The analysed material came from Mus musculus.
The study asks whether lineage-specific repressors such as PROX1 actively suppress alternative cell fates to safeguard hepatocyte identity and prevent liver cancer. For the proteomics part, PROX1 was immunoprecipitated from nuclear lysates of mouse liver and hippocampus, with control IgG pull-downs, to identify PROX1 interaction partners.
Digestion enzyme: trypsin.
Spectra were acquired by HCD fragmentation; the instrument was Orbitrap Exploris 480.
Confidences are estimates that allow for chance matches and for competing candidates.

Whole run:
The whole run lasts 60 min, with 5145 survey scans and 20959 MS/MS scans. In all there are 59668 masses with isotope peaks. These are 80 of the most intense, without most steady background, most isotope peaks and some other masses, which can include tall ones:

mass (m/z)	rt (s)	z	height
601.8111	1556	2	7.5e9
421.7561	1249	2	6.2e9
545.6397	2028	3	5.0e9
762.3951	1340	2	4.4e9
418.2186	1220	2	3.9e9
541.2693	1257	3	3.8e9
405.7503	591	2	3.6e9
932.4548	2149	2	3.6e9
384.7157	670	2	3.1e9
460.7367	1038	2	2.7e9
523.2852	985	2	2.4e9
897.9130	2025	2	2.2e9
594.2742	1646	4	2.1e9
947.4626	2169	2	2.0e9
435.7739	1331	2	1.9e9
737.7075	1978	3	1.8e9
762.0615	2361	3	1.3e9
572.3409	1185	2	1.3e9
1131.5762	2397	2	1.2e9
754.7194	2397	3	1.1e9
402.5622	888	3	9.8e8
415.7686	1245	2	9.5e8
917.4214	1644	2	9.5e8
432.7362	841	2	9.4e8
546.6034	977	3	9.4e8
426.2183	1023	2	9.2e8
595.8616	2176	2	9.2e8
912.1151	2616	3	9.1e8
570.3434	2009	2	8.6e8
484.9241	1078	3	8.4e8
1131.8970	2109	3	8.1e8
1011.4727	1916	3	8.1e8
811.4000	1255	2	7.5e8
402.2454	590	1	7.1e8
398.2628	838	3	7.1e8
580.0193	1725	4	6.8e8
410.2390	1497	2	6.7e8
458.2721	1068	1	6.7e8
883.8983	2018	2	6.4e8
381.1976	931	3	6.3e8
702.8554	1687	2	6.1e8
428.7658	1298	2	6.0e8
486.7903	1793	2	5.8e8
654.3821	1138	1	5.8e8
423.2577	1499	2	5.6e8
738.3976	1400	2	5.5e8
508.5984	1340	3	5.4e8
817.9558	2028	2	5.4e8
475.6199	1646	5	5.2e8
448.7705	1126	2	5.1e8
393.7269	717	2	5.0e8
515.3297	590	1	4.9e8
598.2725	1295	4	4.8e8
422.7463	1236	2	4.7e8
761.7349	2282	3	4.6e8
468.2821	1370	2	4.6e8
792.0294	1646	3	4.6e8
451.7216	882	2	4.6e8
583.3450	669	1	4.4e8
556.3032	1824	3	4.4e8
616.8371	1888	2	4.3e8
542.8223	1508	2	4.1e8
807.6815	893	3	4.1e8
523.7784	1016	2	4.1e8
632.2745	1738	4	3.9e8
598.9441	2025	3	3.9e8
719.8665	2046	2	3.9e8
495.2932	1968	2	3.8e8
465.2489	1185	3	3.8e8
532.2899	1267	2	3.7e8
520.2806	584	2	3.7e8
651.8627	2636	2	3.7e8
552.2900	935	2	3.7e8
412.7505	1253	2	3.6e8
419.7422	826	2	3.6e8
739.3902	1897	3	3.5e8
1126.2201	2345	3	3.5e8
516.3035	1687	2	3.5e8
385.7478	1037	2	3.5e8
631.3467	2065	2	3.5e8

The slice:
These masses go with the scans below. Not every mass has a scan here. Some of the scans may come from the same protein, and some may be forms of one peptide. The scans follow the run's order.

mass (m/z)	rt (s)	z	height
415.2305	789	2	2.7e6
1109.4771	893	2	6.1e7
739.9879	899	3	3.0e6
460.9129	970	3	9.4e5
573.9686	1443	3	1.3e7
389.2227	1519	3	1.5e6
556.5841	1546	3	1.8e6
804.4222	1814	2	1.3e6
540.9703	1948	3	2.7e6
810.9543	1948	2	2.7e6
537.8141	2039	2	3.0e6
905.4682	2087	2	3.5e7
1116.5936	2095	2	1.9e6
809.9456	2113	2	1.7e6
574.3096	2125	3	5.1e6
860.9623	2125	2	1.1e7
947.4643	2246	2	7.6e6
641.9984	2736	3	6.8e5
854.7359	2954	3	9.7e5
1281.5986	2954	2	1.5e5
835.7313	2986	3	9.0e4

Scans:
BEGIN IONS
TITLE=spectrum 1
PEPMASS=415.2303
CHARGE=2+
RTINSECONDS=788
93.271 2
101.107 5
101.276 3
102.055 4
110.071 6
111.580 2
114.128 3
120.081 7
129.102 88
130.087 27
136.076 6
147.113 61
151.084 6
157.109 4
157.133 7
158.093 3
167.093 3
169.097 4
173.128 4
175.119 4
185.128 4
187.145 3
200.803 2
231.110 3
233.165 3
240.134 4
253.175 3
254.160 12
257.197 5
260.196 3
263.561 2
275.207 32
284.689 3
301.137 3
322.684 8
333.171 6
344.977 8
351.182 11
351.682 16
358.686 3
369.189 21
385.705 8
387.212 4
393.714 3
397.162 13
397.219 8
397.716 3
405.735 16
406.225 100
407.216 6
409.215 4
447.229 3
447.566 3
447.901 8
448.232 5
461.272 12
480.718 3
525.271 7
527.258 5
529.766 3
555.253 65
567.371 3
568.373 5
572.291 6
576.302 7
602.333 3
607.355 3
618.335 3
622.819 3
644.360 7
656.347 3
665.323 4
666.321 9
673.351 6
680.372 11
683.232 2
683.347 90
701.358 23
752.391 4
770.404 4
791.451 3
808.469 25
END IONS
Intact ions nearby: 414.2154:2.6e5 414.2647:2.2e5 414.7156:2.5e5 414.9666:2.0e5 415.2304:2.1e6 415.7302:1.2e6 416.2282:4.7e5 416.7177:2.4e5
Fragment assignments: 147.11 = y(1), 275.21 = y(2), 461.27 = y(4), 576.30 = y(5), 673.35 = y(6), 254.16 = b(2), 369.19 = b(3), 555.25 = b(5), 683.35 = b(6), 129.10 = y(1)-H2O, 130.09 = y(1)-NH3, 257.20 = y(2)-H2O, 666.32 = b(6)-NH3, 333.17 = b(6)-H2O++, 527.26 = a(5), 406.23 = precursor-H2O++, 101.11 = immonium K, 102.06 = immonium E
Suggested sequence: RPDGEKK
Match confidence: highly likely
Protein: Large ribosomal subunit protein uL23 (Rpl23a, P62751)

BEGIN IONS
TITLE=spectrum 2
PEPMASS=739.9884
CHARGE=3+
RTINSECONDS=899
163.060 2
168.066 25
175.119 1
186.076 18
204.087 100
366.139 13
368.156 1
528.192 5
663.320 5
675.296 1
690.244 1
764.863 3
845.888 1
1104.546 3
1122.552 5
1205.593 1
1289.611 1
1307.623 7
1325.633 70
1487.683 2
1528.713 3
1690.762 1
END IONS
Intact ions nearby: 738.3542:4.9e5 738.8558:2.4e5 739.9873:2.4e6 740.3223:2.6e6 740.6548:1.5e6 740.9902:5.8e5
Fragment assignments: -
Suggested sequence: not identified

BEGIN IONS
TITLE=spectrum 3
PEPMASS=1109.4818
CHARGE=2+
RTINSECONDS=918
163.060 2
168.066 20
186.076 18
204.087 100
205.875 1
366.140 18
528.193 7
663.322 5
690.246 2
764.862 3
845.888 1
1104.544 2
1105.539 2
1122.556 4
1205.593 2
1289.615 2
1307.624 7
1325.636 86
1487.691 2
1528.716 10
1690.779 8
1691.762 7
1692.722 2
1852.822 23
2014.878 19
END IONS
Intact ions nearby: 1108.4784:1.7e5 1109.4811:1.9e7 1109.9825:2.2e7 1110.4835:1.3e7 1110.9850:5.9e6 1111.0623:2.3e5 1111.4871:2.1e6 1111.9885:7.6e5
Fragment assignments: -
Suggested sequence: unknown

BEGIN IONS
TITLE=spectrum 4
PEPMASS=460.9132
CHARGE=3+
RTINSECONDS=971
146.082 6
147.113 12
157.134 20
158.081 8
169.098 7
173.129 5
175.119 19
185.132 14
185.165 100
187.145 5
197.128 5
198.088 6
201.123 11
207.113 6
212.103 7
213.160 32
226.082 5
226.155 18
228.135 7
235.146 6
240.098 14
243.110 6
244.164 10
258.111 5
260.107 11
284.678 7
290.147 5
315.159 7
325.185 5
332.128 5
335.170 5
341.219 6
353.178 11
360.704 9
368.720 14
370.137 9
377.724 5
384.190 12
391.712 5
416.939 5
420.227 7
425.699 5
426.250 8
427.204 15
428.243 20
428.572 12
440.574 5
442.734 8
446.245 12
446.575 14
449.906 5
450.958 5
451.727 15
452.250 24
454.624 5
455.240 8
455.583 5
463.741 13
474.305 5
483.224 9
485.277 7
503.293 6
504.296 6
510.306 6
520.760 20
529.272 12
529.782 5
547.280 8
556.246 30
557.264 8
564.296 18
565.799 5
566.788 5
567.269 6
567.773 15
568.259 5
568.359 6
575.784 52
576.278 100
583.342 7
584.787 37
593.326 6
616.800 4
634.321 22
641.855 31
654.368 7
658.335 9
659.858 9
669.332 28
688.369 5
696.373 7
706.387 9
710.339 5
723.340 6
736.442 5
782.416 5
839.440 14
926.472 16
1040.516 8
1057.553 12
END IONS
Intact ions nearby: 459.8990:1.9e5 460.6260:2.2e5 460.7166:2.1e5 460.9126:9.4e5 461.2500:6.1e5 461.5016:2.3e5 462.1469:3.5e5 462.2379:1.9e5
Fragment assignments: 175.12 = y(1), 290.15 = y(2), 427.20 = y(3), 556.25 = y(4), 669.33 = y(5), 335.17 = y(5)++, 782.42 = y(6), 391.71 = y(6)++, 839.44 = y(7), 420.23 = y(7)++, 926.47 = y(8), 463.74 = y(8)++, 1040.52 = y(9), 520.76 = y(9)++, 584.79 = y(10)++, 634.32 = y(11)++, 213.16 = b(2), 341.22 = b(3), 575.78 = y(10)-H2O++, 576.28 = y(10)-NH3++, 185.17 = a(2), 455.24 = precursor-NH3+++, 228.14 = internal VQ, 243.11 = internal QN
Suggested sequence: LVQNSGLIEHDR
Match confidence: almost certain
Protein: Zinc finger and SCAN domain-containing protein 26 (Zscan26, Q5RJ54)

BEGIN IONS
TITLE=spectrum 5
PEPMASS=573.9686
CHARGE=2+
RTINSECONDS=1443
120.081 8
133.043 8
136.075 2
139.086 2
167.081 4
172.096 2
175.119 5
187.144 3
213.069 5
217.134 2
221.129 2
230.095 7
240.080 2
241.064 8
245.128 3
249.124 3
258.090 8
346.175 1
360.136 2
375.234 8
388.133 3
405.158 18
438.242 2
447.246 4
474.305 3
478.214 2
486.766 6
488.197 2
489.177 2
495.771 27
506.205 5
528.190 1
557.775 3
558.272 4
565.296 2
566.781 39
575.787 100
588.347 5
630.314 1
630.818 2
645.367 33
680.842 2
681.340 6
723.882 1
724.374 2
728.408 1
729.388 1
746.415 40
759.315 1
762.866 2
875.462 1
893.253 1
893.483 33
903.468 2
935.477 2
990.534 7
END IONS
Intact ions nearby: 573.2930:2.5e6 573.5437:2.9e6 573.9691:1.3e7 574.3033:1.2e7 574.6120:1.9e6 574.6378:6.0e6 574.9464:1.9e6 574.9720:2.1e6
Fragment assignments: -
Suggested sequence: not identified

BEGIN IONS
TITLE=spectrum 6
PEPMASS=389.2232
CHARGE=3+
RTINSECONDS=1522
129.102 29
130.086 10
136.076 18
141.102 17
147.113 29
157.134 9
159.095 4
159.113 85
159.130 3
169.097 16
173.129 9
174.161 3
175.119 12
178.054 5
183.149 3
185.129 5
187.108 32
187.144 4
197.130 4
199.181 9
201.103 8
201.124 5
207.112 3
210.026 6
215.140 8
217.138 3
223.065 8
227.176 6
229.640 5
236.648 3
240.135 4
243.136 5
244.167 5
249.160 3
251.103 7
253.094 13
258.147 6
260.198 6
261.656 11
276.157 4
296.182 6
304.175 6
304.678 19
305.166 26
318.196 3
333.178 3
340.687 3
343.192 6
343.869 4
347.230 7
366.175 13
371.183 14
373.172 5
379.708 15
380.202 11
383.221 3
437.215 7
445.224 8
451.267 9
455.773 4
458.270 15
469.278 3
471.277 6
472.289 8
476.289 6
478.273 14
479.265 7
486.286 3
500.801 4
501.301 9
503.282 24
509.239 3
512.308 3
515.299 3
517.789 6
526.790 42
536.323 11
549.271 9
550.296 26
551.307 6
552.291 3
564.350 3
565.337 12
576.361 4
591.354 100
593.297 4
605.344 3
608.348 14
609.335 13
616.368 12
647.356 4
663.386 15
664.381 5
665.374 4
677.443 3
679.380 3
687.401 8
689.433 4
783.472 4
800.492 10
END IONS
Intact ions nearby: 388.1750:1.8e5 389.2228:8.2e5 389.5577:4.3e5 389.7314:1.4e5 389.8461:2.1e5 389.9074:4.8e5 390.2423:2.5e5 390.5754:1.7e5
Fragment assignments: 147.11 = y(1), 276.16 = y(2), 503.28 = y(4), 616.37 = y(5), 687.40 = y(6), 800.49 = y(7), 469.28 = y(8)++, 526.79 = y(9)++, 366.18 = b(3), 479.27 = b(4), 240.14 = b(4)++, 550.30 = b(5), 663.39 = b(6), 129.10 = y(1)-H2O, 130.09 = y(1)-NH3, 258.15 = y(2)-H2O, 373.17 = y(3)-NH3, 243.14 = y(4)-H2O++, 783.47 = y(7)-NH3, 517.79 = y(9)-H2O++, 201.12 = a(2), 451.27 = a(4), 383.22 = precursor-H2O+++, 437.22 = internal DHLA
Suggested sequence: IDHLALLNEK
Match confidence: almost certain
Protein: Nuclear mitotic apparatus protein 1 (Numa1, E9Q7G0)

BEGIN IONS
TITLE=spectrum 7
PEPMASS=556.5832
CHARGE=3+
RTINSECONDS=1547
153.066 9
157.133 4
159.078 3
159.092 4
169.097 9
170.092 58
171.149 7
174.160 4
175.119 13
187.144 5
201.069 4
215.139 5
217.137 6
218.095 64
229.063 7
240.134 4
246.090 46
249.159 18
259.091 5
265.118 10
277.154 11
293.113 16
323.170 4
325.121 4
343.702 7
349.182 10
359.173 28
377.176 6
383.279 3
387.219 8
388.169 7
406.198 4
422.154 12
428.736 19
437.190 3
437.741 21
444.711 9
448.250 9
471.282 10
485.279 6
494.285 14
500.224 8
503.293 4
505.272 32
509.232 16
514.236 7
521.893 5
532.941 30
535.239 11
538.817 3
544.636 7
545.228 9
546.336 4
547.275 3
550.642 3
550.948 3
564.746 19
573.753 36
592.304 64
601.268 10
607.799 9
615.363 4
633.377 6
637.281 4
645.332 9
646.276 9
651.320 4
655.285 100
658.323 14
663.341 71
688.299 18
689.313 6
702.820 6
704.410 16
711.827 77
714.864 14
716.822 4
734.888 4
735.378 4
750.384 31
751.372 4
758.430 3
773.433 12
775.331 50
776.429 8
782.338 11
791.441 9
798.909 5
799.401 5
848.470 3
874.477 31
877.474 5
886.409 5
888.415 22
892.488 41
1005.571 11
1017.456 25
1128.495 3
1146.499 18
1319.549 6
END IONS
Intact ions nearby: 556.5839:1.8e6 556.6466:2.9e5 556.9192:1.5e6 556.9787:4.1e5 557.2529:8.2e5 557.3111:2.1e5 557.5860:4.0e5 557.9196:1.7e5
Fragment assignments: 175.12 = y(1), 377.18 = y(3), 514.24 = y(4), 601.27 = y(5), 688.30 = y(6), 775.33 = y(7), 388.17 = y(7)++, 888.42 = y(8), 444.71 = y(8)++, 1017.46 = y(9), 509.23 = y(9)++, 1146.50 = y(10), 573.75 = y(10)++, 655.29 = y(11)++, 437.19 = y(11)+++, 711.83 = y(12)++, 246.09 = b(2), 359.17 = b(3), 500.22 = y(9)-H2O++, 1128.50 = y(10)-H2O, 564.75 = y(10)-H2O++, 702.82 = y(12)-H2O++, 229.06 = b(2)-NH3, 637.28 = b(11)-H2O++, 218.10 = a(2), 249.16 = internal LY-CO, 259.09 = internal EE, 265.12 = internal YE-CO, 277.15 = internal LY, 293.11 = internal YE, 406.20 = internal LYE, 422.15 = internal YEE, 535.24 = internal LYEE
Suggested sequence: NMLYEELSSSHSDR
Match confidence: almost certain
Protein: Corepressor interacting with RBPJ 1 (Cir1, Q9DA19)

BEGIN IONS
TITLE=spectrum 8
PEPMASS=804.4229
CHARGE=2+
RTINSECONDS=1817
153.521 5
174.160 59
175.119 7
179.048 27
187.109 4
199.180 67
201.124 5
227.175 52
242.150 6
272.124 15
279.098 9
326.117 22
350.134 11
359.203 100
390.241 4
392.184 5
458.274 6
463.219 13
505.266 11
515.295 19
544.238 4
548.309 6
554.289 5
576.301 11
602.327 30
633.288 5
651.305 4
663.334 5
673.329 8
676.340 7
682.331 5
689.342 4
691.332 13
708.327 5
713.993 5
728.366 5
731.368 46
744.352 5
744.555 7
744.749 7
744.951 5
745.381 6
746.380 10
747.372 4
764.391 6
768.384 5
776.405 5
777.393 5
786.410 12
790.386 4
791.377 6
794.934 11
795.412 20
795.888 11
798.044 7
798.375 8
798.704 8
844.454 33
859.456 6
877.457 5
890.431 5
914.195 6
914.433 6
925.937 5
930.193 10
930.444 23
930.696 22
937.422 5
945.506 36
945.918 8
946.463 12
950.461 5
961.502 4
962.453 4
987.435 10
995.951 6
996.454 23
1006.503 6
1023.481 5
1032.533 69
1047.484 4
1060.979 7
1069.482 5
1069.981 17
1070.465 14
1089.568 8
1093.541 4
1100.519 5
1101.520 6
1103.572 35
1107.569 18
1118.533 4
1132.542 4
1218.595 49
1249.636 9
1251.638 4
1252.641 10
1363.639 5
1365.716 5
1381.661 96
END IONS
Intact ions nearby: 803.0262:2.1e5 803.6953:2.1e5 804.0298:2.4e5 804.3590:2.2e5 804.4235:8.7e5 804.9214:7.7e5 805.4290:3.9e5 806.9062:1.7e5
Fragment assignments: 175.12 = y(1), 359.20 = y(3), 458.27 = y(4), 515.30 = y(5), 602.33 = y(6), 1218.60 = y(12), 1381.66 = y(13), 691.33 = y(13)++, 227.18 = b(2), 390.24 = b(3), 1006.50 = b(9), 1093.54 = b(10), 1249.64 = b(12), 1363.64 = y(13)-H2O, 682.33 = y(13)-H2O++, 1132.54 = b(11)-H2O, 199.18 = a(2), 795.41 = precursor-H2O++
Suggested sequence: LIYSTSNLNSGVPSR
Match confidence: almost certain
Protein: Immunoglobulin kappa variable 9-123 (Igkv9-123, A0A140T8N8)

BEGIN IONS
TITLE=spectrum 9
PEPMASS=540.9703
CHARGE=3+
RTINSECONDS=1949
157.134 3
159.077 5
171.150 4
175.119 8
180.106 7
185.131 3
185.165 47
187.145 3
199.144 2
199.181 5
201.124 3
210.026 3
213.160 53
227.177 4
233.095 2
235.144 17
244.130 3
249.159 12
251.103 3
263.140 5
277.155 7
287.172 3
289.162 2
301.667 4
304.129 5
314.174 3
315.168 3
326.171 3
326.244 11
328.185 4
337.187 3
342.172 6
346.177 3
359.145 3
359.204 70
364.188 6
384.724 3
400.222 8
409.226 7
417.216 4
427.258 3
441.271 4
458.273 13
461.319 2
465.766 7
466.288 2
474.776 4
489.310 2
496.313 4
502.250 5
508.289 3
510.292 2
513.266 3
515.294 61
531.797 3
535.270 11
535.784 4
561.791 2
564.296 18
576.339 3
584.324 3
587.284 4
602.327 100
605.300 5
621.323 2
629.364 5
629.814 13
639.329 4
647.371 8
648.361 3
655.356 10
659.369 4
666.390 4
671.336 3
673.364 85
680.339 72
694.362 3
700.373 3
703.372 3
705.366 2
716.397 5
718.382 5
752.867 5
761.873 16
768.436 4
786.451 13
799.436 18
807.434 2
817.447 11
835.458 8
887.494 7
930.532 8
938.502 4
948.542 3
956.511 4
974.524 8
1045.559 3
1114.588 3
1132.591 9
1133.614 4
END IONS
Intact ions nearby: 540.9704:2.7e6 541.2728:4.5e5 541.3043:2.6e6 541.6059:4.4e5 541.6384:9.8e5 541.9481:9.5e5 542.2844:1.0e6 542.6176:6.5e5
Fragment assignments: 175.12 = y(1), 359.20 = y(3), 180.11 = y(3)++, 458.27 = y(4), 515.29 = y(5), 602.33 = y(6), 301.67 = y(6)++, 673.36 = y(7), 337.19 = y(7)++, 786.45 = y(8), 887.49 = y(9), 974.52 = y(10), 227.18 = b(2), 835.46 = b(7), 948.54 = b(8), 474.78 = b(8)++, 510.29 = b(9)++, 342.17 = y(3)-NH3, 584.32 = y(6)-H2O, 655.36 = y(7)-H2O, 328.19 = y(7)-H2O++, 768.44 = y(8)-H2O, 384.72 = y(8)-H2O++, 956.51 = y(10)-H2O, 817.45 = b(7)-H2O, 409.23 = b(7)-H2O++, 930.53 = b(8)-H2O, 199.18 = a(2), 159.08 = internal AS, 244.13 = internal SGV, 249.16 = internal IY-CO, 277.16 = internal IY, 315.17 = internal ASGV
Suggested sequence: LIYRTSTLASGVPSR
Match confidence: almost certain

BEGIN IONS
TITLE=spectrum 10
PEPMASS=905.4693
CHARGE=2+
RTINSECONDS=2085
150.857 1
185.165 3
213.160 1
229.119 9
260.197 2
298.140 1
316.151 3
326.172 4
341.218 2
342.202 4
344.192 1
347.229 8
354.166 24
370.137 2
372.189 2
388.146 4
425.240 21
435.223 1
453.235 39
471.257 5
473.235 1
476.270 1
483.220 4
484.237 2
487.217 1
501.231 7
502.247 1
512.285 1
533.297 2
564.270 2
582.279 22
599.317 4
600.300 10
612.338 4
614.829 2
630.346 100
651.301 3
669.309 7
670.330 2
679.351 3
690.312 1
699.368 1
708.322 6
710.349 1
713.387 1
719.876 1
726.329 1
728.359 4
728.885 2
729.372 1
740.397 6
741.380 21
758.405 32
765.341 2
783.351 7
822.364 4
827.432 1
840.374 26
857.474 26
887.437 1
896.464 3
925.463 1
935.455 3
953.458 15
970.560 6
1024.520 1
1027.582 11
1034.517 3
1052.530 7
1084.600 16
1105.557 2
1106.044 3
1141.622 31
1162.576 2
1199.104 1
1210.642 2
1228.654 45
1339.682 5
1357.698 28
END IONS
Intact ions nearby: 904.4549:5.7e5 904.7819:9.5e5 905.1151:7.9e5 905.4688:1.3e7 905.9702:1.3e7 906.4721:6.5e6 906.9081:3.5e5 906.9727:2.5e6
Fragment assignments: -
Suggested sequence: unidentified

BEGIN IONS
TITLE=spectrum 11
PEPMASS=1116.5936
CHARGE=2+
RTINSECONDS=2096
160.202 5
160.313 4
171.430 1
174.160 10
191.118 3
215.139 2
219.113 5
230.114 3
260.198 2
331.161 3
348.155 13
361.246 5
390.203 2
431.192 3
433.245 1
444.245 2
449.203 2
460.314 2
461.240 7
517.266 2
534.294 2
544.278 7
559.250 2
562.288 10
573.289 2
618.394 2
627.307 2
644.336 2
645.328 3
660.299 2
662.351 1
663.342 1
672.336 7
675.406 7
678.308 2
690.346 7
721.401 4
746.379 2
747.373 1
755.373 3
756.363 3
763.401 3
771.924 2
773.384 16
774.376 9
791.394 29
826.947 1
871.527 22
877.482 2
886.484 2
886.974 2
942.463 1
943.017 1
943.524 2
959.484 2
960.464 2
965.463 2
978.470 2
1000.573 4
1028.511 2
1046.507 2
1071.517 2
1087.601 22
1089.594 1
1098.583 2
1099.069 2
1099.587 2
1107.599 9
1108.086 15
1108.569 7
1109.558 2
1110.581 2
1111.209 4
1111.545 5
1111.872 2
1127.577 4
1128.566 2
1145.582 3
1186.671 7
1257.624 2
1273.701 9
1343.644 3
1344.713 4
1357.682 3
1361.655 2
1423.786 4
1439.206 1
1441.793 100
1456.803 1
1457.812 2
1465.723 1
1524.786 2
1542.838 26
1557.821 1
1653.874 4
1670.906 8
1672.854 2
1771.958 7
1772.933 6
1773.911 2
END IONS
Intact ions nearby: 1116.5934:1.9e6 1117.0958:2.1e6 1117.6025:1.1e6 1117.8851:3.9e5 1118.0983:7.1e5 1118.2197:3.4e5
Fragment assignments: 260.20 = y(2), 361.25 = y(3), 460.31 = y(4), 618.39 = y(6), 675.41 = y(7), 871.53 = y(9), 1000.57 = y(10), 1087.60 = y(11), 1186.67 = y(12), 1273.70 = y(13), 1344.71 = y(14), 1457.81 = y(15), 959.48 = b(9), 1046.51 = b(10), 1145.58 = b(11), 1361.66 = b(13), 942.46 = b(9)-NH3, 1028.51 = b(10)-H2O, 1127.58 = b(11)-H2O, 1128.57 = b(11)-NH3, 1343.64 = b(13)-H2O, 1107.60 = precursor-H2O++, 1108.09 = precursor-NH3++, 331.16 = internal TQT, 444.25 = internal TQTL
Suggested sequence: DVVMTQTLASVSEPVGGTVTIK
Match confidence: more likely than not

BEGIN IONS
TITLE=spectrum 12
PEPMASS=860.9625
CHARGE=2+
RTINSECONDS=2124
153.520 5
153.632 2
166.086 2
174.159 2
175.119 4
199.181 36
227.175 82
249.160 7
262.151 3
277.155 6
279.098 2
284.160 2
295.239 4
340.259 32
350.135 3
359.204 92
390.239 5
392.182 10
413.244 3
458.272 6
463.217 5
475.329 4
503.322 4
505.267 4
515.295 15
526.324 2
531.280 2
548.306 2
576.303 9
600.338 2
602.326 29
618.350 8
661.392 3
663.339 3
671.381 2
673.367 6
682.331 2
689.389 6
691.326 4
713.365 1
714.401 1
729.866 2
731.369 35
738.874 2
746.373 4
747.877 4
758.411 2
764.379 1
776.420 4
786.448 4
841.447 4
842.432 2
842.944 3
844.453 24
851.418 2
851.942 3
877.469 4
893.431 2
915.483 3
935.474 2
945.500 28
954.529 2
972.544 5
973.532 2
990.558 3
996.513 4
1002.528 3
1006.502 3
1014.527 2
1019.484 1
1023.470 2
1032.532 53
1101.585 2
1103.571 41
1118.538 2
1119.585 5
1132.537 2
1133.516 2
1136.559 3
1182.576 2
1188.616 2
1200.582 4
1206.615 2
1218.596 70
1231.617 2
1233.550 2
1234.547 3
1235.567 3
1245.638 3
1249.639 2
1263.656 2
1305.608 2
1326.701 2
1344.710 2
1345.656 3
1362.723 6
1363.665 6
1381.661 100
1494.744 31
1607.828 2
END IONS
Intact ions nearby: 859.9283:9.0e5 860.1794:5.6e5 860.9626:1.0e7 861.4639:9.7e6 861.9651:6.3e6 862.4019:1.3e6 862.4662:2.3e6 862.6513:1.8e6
Relative to scan 8, the neutral mass is about 113.08 Da heavier. Shared peaks include scan 8's y(1), y(3), y(4), y(5), y(6), y(12), y(13) and y(13)++. Shifted by that mass: scan 8's b(3) to 503.32 (b(4) here), b(9) to 1119.59 (b(10) here), b(10) to 1206.62 (b(11) here), b(12) to 1362.72 (b(13) here).
Fragment assignments: 175.12 = y(1), 262.15 = y(2), 359.20 = y(3), 458.27 = y(4), 515.30 = y(5), 602.33 = y(6), 1218.60 = y(12), 1381.66 = y(13), 691.33 = y(13)++, 1494.74 = y(14), 747.88 = y(14)++, 1607.83 = y(15), 227.18 = b(2), 340.26 = b(3), 503.32 = b(4), 1119.59 = b(10), 1206.62 = b(11), 1263.66 = b(12), 1362.72 = b(13), 1200.58 = y(12)-H2O, 1363.67 = y(13)-H2O, 682.33 = y(13)-H2O++, 738.87 = y(14)-H2O++, 1101.59 = b(10)-H2O, 1188.62 = b(11)-H2O, 1245.64 = b(12)-H2O, 1344.71 = b(13)-H2O, 199.18 = a(2), 475.33 = a(4), 249.16 = internal IY-CO, 277.16 = internal IY, 284.16 = internal VPS, 390.24 = internal LIY
Suggested sequence: LLIYSTSNLNSGVPSR
Match confidence: almost certain
Protein: Immunoglobulin kappa variable 9-123 (Igkv9-123, A0A140T8N8)

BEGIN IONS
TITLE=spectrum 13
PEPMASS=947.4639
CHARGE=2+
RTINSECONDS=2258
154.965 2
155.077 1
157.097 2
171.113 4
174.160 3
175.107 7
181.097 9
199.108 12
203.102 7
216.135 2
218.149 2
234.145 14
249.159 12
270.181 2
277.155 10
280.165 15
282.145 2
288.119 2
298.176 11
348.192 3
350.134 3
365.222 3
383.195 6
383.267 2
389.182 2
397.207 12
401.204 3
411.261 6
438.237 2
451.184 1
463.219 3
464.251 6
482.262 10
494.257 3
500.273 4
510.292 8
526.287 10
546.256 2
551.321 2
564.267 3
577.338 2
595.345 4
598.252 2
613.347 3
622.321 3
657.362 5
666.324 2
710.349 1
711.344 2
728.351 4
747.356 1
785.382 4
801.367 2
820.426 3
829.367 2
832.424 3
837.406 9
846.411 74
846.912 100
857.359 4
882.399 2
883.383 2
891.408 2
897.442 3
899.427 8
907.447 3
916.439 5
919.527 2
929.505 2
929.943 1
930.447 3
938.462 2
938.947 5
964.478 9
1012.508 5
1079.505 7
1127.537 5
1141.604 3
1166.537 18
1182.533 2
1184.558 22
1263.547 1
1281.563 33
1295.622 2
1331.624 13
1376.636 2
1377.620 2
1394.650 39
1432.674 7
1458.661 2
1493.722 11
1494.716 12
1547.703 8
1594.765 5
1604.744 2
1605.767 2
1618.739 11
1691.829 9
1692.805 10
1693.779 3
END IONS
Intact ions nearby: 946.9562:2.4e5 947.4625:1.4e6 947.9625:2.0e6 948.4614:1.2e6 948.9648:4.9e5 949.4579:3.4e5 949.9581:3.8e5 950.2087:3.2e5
Fragment assignments: 234.15 = y(2), 397.21 = y(3), 510.29 = y(4), 657.36 = y(5), 820.43 = y(6), 907.45 = y(7), 964.48 = y(8), 1079.51 = y(9), 1166.54 = y(10), 1281.56 = y(11), 1394.65 = y(12), 1493.72 = y(13), 747.36 = y(13)++, 288.12 = b(3), 401.20 = b(4), 500.27 = b(5), 930.45 = b(9), 216.14 = y(2)-H2O, 1263.55 = y(11)-H2O, 1376.64 = y(12)-H2O, 1377.62 = y(12)-NH3, 383.20 = b(4)-H2O, 482.26 = b(5)-H2O, 595.35 = b(6)-H2O, 938.46 = precursor-H2O++, 938.95 = precursor-NH3++, 1494.72 = y(13) 13C
Suggested sequence: DTALVLDSDGSYFIYSK
Match confidence: more likely than not

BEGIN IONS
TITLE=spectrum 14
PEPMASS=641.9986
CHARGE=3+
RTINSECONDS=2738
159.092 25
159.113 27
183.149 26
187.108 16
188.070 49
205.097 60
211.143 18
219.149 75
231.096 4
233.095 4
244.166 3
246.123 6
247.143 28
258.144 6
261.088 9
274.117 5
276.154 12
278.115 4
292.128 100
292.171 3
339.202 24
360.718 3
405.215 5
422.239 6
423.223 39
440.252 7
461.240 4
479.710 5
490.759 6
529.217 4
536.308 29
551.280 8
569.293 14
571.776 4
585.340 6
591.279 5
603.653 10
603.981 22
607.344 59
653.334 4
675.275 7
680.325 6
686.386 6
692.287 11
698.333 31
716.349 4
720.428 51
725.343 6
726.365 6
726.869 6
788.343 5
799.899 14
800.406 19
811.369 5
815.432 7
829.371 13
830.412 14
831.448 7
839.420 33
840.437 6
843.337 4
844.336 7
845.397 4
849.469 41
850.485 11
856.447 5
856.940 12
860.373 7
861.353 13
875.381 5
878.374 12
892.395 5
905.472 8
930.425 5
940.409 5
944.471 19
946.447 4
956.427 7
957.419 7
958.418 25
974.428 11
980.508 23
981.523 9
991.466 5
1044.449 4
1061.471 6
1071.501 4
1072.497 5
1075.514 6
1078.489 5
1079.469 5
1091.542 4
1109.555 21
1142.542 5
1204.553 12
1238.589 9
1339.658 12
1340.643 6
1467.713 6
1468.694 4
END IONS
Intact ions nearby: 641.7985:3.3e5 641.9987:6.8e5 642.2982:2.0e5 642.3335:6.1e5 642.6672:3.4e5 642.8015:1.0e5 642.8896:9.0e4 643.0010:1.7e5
Fragment assignments: 276.15 = y(2), 423.22 = y(3), 536.31 = y(4), 607.34 = y(5), 720.43 = y(6), 360.72 = y(6)++, 849.47 = y(7), 980.51 = y(8), 490.76 = y(8)++, 1109.56 = y(9), 1238.59 = y(10), 1339.66 = y(11), 1467.71 = y(12), 839.42 = y(14)++, 247.14 = b(2), 585.34 = b(5), 686.39 = b(6), 815.43 = b(7), 944.47 = b(8), 1075.51 = b(9), 1204.55 = b(10), 258.14 = y(2)-H2O, 405.22 = y(3)-H2O, 831.45 = y(7)-H2O, 1091.54 = y(9)-H2O, 725.34 = y(12)-H2O++, 830.41 = y(14)-H2O++, 219.15 = a(2), 339.20 = internal PIQ, 440.25 = internal PIQT, 461.24 = internal AIFE, 569.29 = internal PIQTE, 698.33 = internal PIQTEE
Suggested sequence: FVPIQTEEMELAIFEK
Match confidence: almost certain
Protein: Band 4.1-like protein 5 (Epb41l5, Q8BGS1)

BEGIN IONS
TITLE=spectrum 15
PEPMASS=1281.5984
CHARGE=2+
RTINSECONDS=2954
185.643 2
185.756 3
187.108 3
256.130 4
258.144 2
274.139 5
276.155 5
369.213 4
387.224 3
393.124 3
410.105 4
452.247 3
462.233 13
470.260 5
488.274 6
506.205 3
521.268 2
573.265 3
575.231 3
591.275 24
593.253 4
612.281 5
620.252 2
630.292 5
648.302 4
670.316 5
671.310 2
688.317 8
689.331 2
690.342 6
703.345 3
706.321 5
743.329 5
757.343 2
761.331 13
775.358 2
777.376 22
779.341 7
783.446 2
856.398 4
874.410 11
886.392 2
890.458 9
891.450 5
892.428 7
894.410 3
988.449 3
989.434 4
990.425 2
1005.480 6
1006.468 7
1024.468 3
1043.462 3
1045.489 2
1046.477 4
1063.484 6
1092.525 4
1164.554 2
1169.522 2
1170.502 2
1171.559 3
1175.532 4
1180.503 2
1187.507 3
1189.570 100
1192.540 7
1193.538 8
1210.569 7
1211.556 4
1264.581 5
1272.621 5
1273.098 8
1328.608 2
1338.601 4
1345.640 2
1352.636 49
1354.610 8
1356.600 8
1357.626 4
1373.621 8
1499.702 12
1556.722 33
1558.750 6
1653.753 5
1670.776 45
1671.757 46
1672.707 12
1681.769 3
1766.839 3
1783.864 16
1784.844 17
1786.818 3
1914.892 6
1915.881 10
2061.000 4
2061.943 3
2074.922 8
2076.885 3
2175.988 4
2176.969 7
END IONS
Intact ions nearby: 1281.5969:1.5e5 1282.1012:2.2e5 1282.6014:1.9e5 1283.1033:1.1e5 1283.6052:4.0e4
Fragment assignments: 276.16 = y(2), 462.23 = y(3), 591.28 = y(4), 690.34 = y(5), 777.38 = y(6), 890.46 = y(7), 1005.48 = y(8), 1092.53 = y(9), 1189.57 = y(10), 1352.64 = y(11), 1499.70 = y(12), 1556.72 = y(13), 1670.78 = y(14), 1783.86 = y(15), 1914.89 = y(16), 2074.92 = y(17), 2175.99 = y(18), 187.11 = b(2), 274.14 = b(3), 387.22 = b(4), 488.27 = b(5), 648.30 = b(6), 779.34 = b(7), 892.43 = b(8), 1006.47 = b(9), 1063.48 = b(10), 1210.57 = b(11), 1373.62 = b(12), 258.14 = y(2)-H2O, 573.27 = y(4)-H2O, 1171.56 = y(10)-H2O, 1653.75 = y(14)-NH3, 1766.84 = y(15)-NH3, 256.13 = b(3)-H2O, 369.21 = b(4)-H2O, 470.26 = b(5)-H2O, 630.29 = b(6)-H2O, 761.33 = b(7)-H2O, 874.41 = b(8)-H2O, 988.45 = b(9)-H2O, 989.43 = b(9)-NH3, 1045.49 = b(10)-H2O, 1192.54 = b(11)-H2O, 1193.54 = b(11)-NH3, 1356.60 = b(12)-NH3, 393.12 = internal TC[Carbamidomethyl]M, 506.21 = internal LTC[Carbamidomethyl]M, 1915.88 = y(16) 13C
Suggested sequence: SVSLTC[Carbamidomethyl]MINGFYPSDISVEWEK
Match confidence: almost certain

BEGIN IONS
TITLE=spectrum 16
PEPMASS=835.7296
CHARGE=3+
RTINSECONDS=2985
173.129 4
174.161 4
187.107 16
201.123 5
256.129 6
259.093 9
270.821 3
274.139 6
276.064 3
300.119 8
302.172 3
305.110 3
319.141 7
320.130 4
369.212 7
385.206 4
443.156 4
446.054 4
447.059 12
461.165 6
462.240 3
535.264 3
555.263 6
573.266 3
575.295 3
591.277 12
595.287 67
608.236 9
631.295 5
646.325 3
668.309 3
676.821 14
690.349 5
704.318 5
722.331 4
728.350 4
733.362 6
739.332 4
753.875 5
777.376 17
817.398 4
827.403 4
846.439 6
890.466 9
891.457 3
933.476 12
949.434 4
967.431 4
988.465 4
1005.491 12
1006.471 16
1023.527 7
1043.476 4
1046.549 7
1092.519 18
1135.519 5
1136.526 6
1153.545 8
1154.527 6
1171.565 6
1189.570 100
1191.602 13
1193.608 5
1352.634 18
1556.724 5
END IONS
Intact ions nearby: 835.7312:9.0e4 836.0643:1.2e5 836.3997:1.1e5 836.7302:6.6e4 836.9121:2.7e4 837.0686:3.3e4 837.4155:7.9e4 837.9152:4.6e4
Against scan 15, the neutral mass is about 57.02 Da lighter. Recurring here: that scan's y(5), y(6), y(7), y(8), y(9), y(10), y(11) and y(13). Shifted by that mass: that scan's b(6) to 591.28, b(7) to 722.33, b(9) to 949.43, b(10) to 1006.47, b(11) to 1153.55.
Fragment assignments: 462.24 = y(3), 690.35 = y(5), 777.38 = y(6), 890.47 = y(7), 1005.49 = y(8), 1092.52 = y(9), 1189.57 = y(10), 595.29 = y(10)++, 1352.63 = y(11), 676.82 = y(11)++, 1556.72 = y(13), 187.11 = b(2), 274.14 = b(3), 591.28 = b(6), 722.33 = b(7), 949.43 = b(9), 1006.47 = b(10), 1153.55 = b(11), 1171.57 = y(10)-H2O, 668.31 = y(11)-NH3++, 256.13 = b(3)-H2O, 369.21 = b(4)-H2O, 573.27 = b(6)-H2O, 704.32 = b(7)-H2O, 817.40 = b(8)-H2O, 988.47 = b(10)-H2O, 1135.52 = b(11)-H2O, 1136.53 = b(11)-NH3, 173.13 = internal SL-CO, 201.12 = internal SL, 300.12 = internal PSD, 302.17 = internal SLT, 319.14 = internal NGF
Suggested sequence: SVSLTCMINGFYPSDISVEWEK
Match confidence: almost certain

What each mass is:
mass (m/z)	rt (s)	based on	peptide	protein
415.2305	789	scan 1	RPDGEKK	Rpl23a
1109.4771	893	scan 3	unknown	-
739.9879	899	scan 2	unknown	-
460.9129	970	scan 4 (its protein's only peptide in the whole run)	LVQNSGLIEHDR	Zscan26 (rests on one peptide)
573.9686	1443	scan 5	unknown	-
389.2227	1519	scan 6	IDHLALLNEK	Numa1
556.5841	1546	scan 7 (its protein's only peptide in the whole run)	NMLYEELSSSHSDR	Cir1 (rests on one peptide)
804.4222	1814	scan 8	LIYSTSNLNSGVPSR	Igkv9-123
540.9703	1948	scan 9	LIYRTSTLASGVPSR	-
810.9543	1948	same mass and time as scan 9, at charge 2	LIYRTSTLASGVPSR	-
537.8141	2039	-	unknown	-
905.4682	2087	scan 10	unknown	-
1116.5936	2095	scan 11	DVVMTQTLASVSEPVGGTVTIK (uncertain)	-
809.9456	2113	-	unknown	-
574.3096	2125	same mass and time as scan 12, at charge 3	LLIYSTSNLNSGVPSR	Igkv9-123
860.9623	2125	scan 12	LLIYSTSNLNSGVPSR	Igkv9-123
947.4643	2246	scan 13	DTALVLDSDGSYFIYSK (uncertain)	-
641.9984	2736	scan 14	FVPIQTEEMELAIFEK	Epb41l5
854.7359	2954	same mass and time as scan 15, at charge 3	SVSLTC[Carbamidomethyl]MINGFYPSDISVEWEK	-
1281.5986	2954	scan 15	SVSLTC[Carbamidomethyl]MINGFYPSDISVEWEK	-
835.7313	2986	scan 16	SVSLTCMINGFYPSDISVEWEK	-

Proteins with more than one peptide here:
- Scans 8 and 12: 2 peptides of Immunoglobulin kappa variable 9-123 (Igkv9-123, A0A140T8N8). These scans cover residues 68-83 of its 117 residues.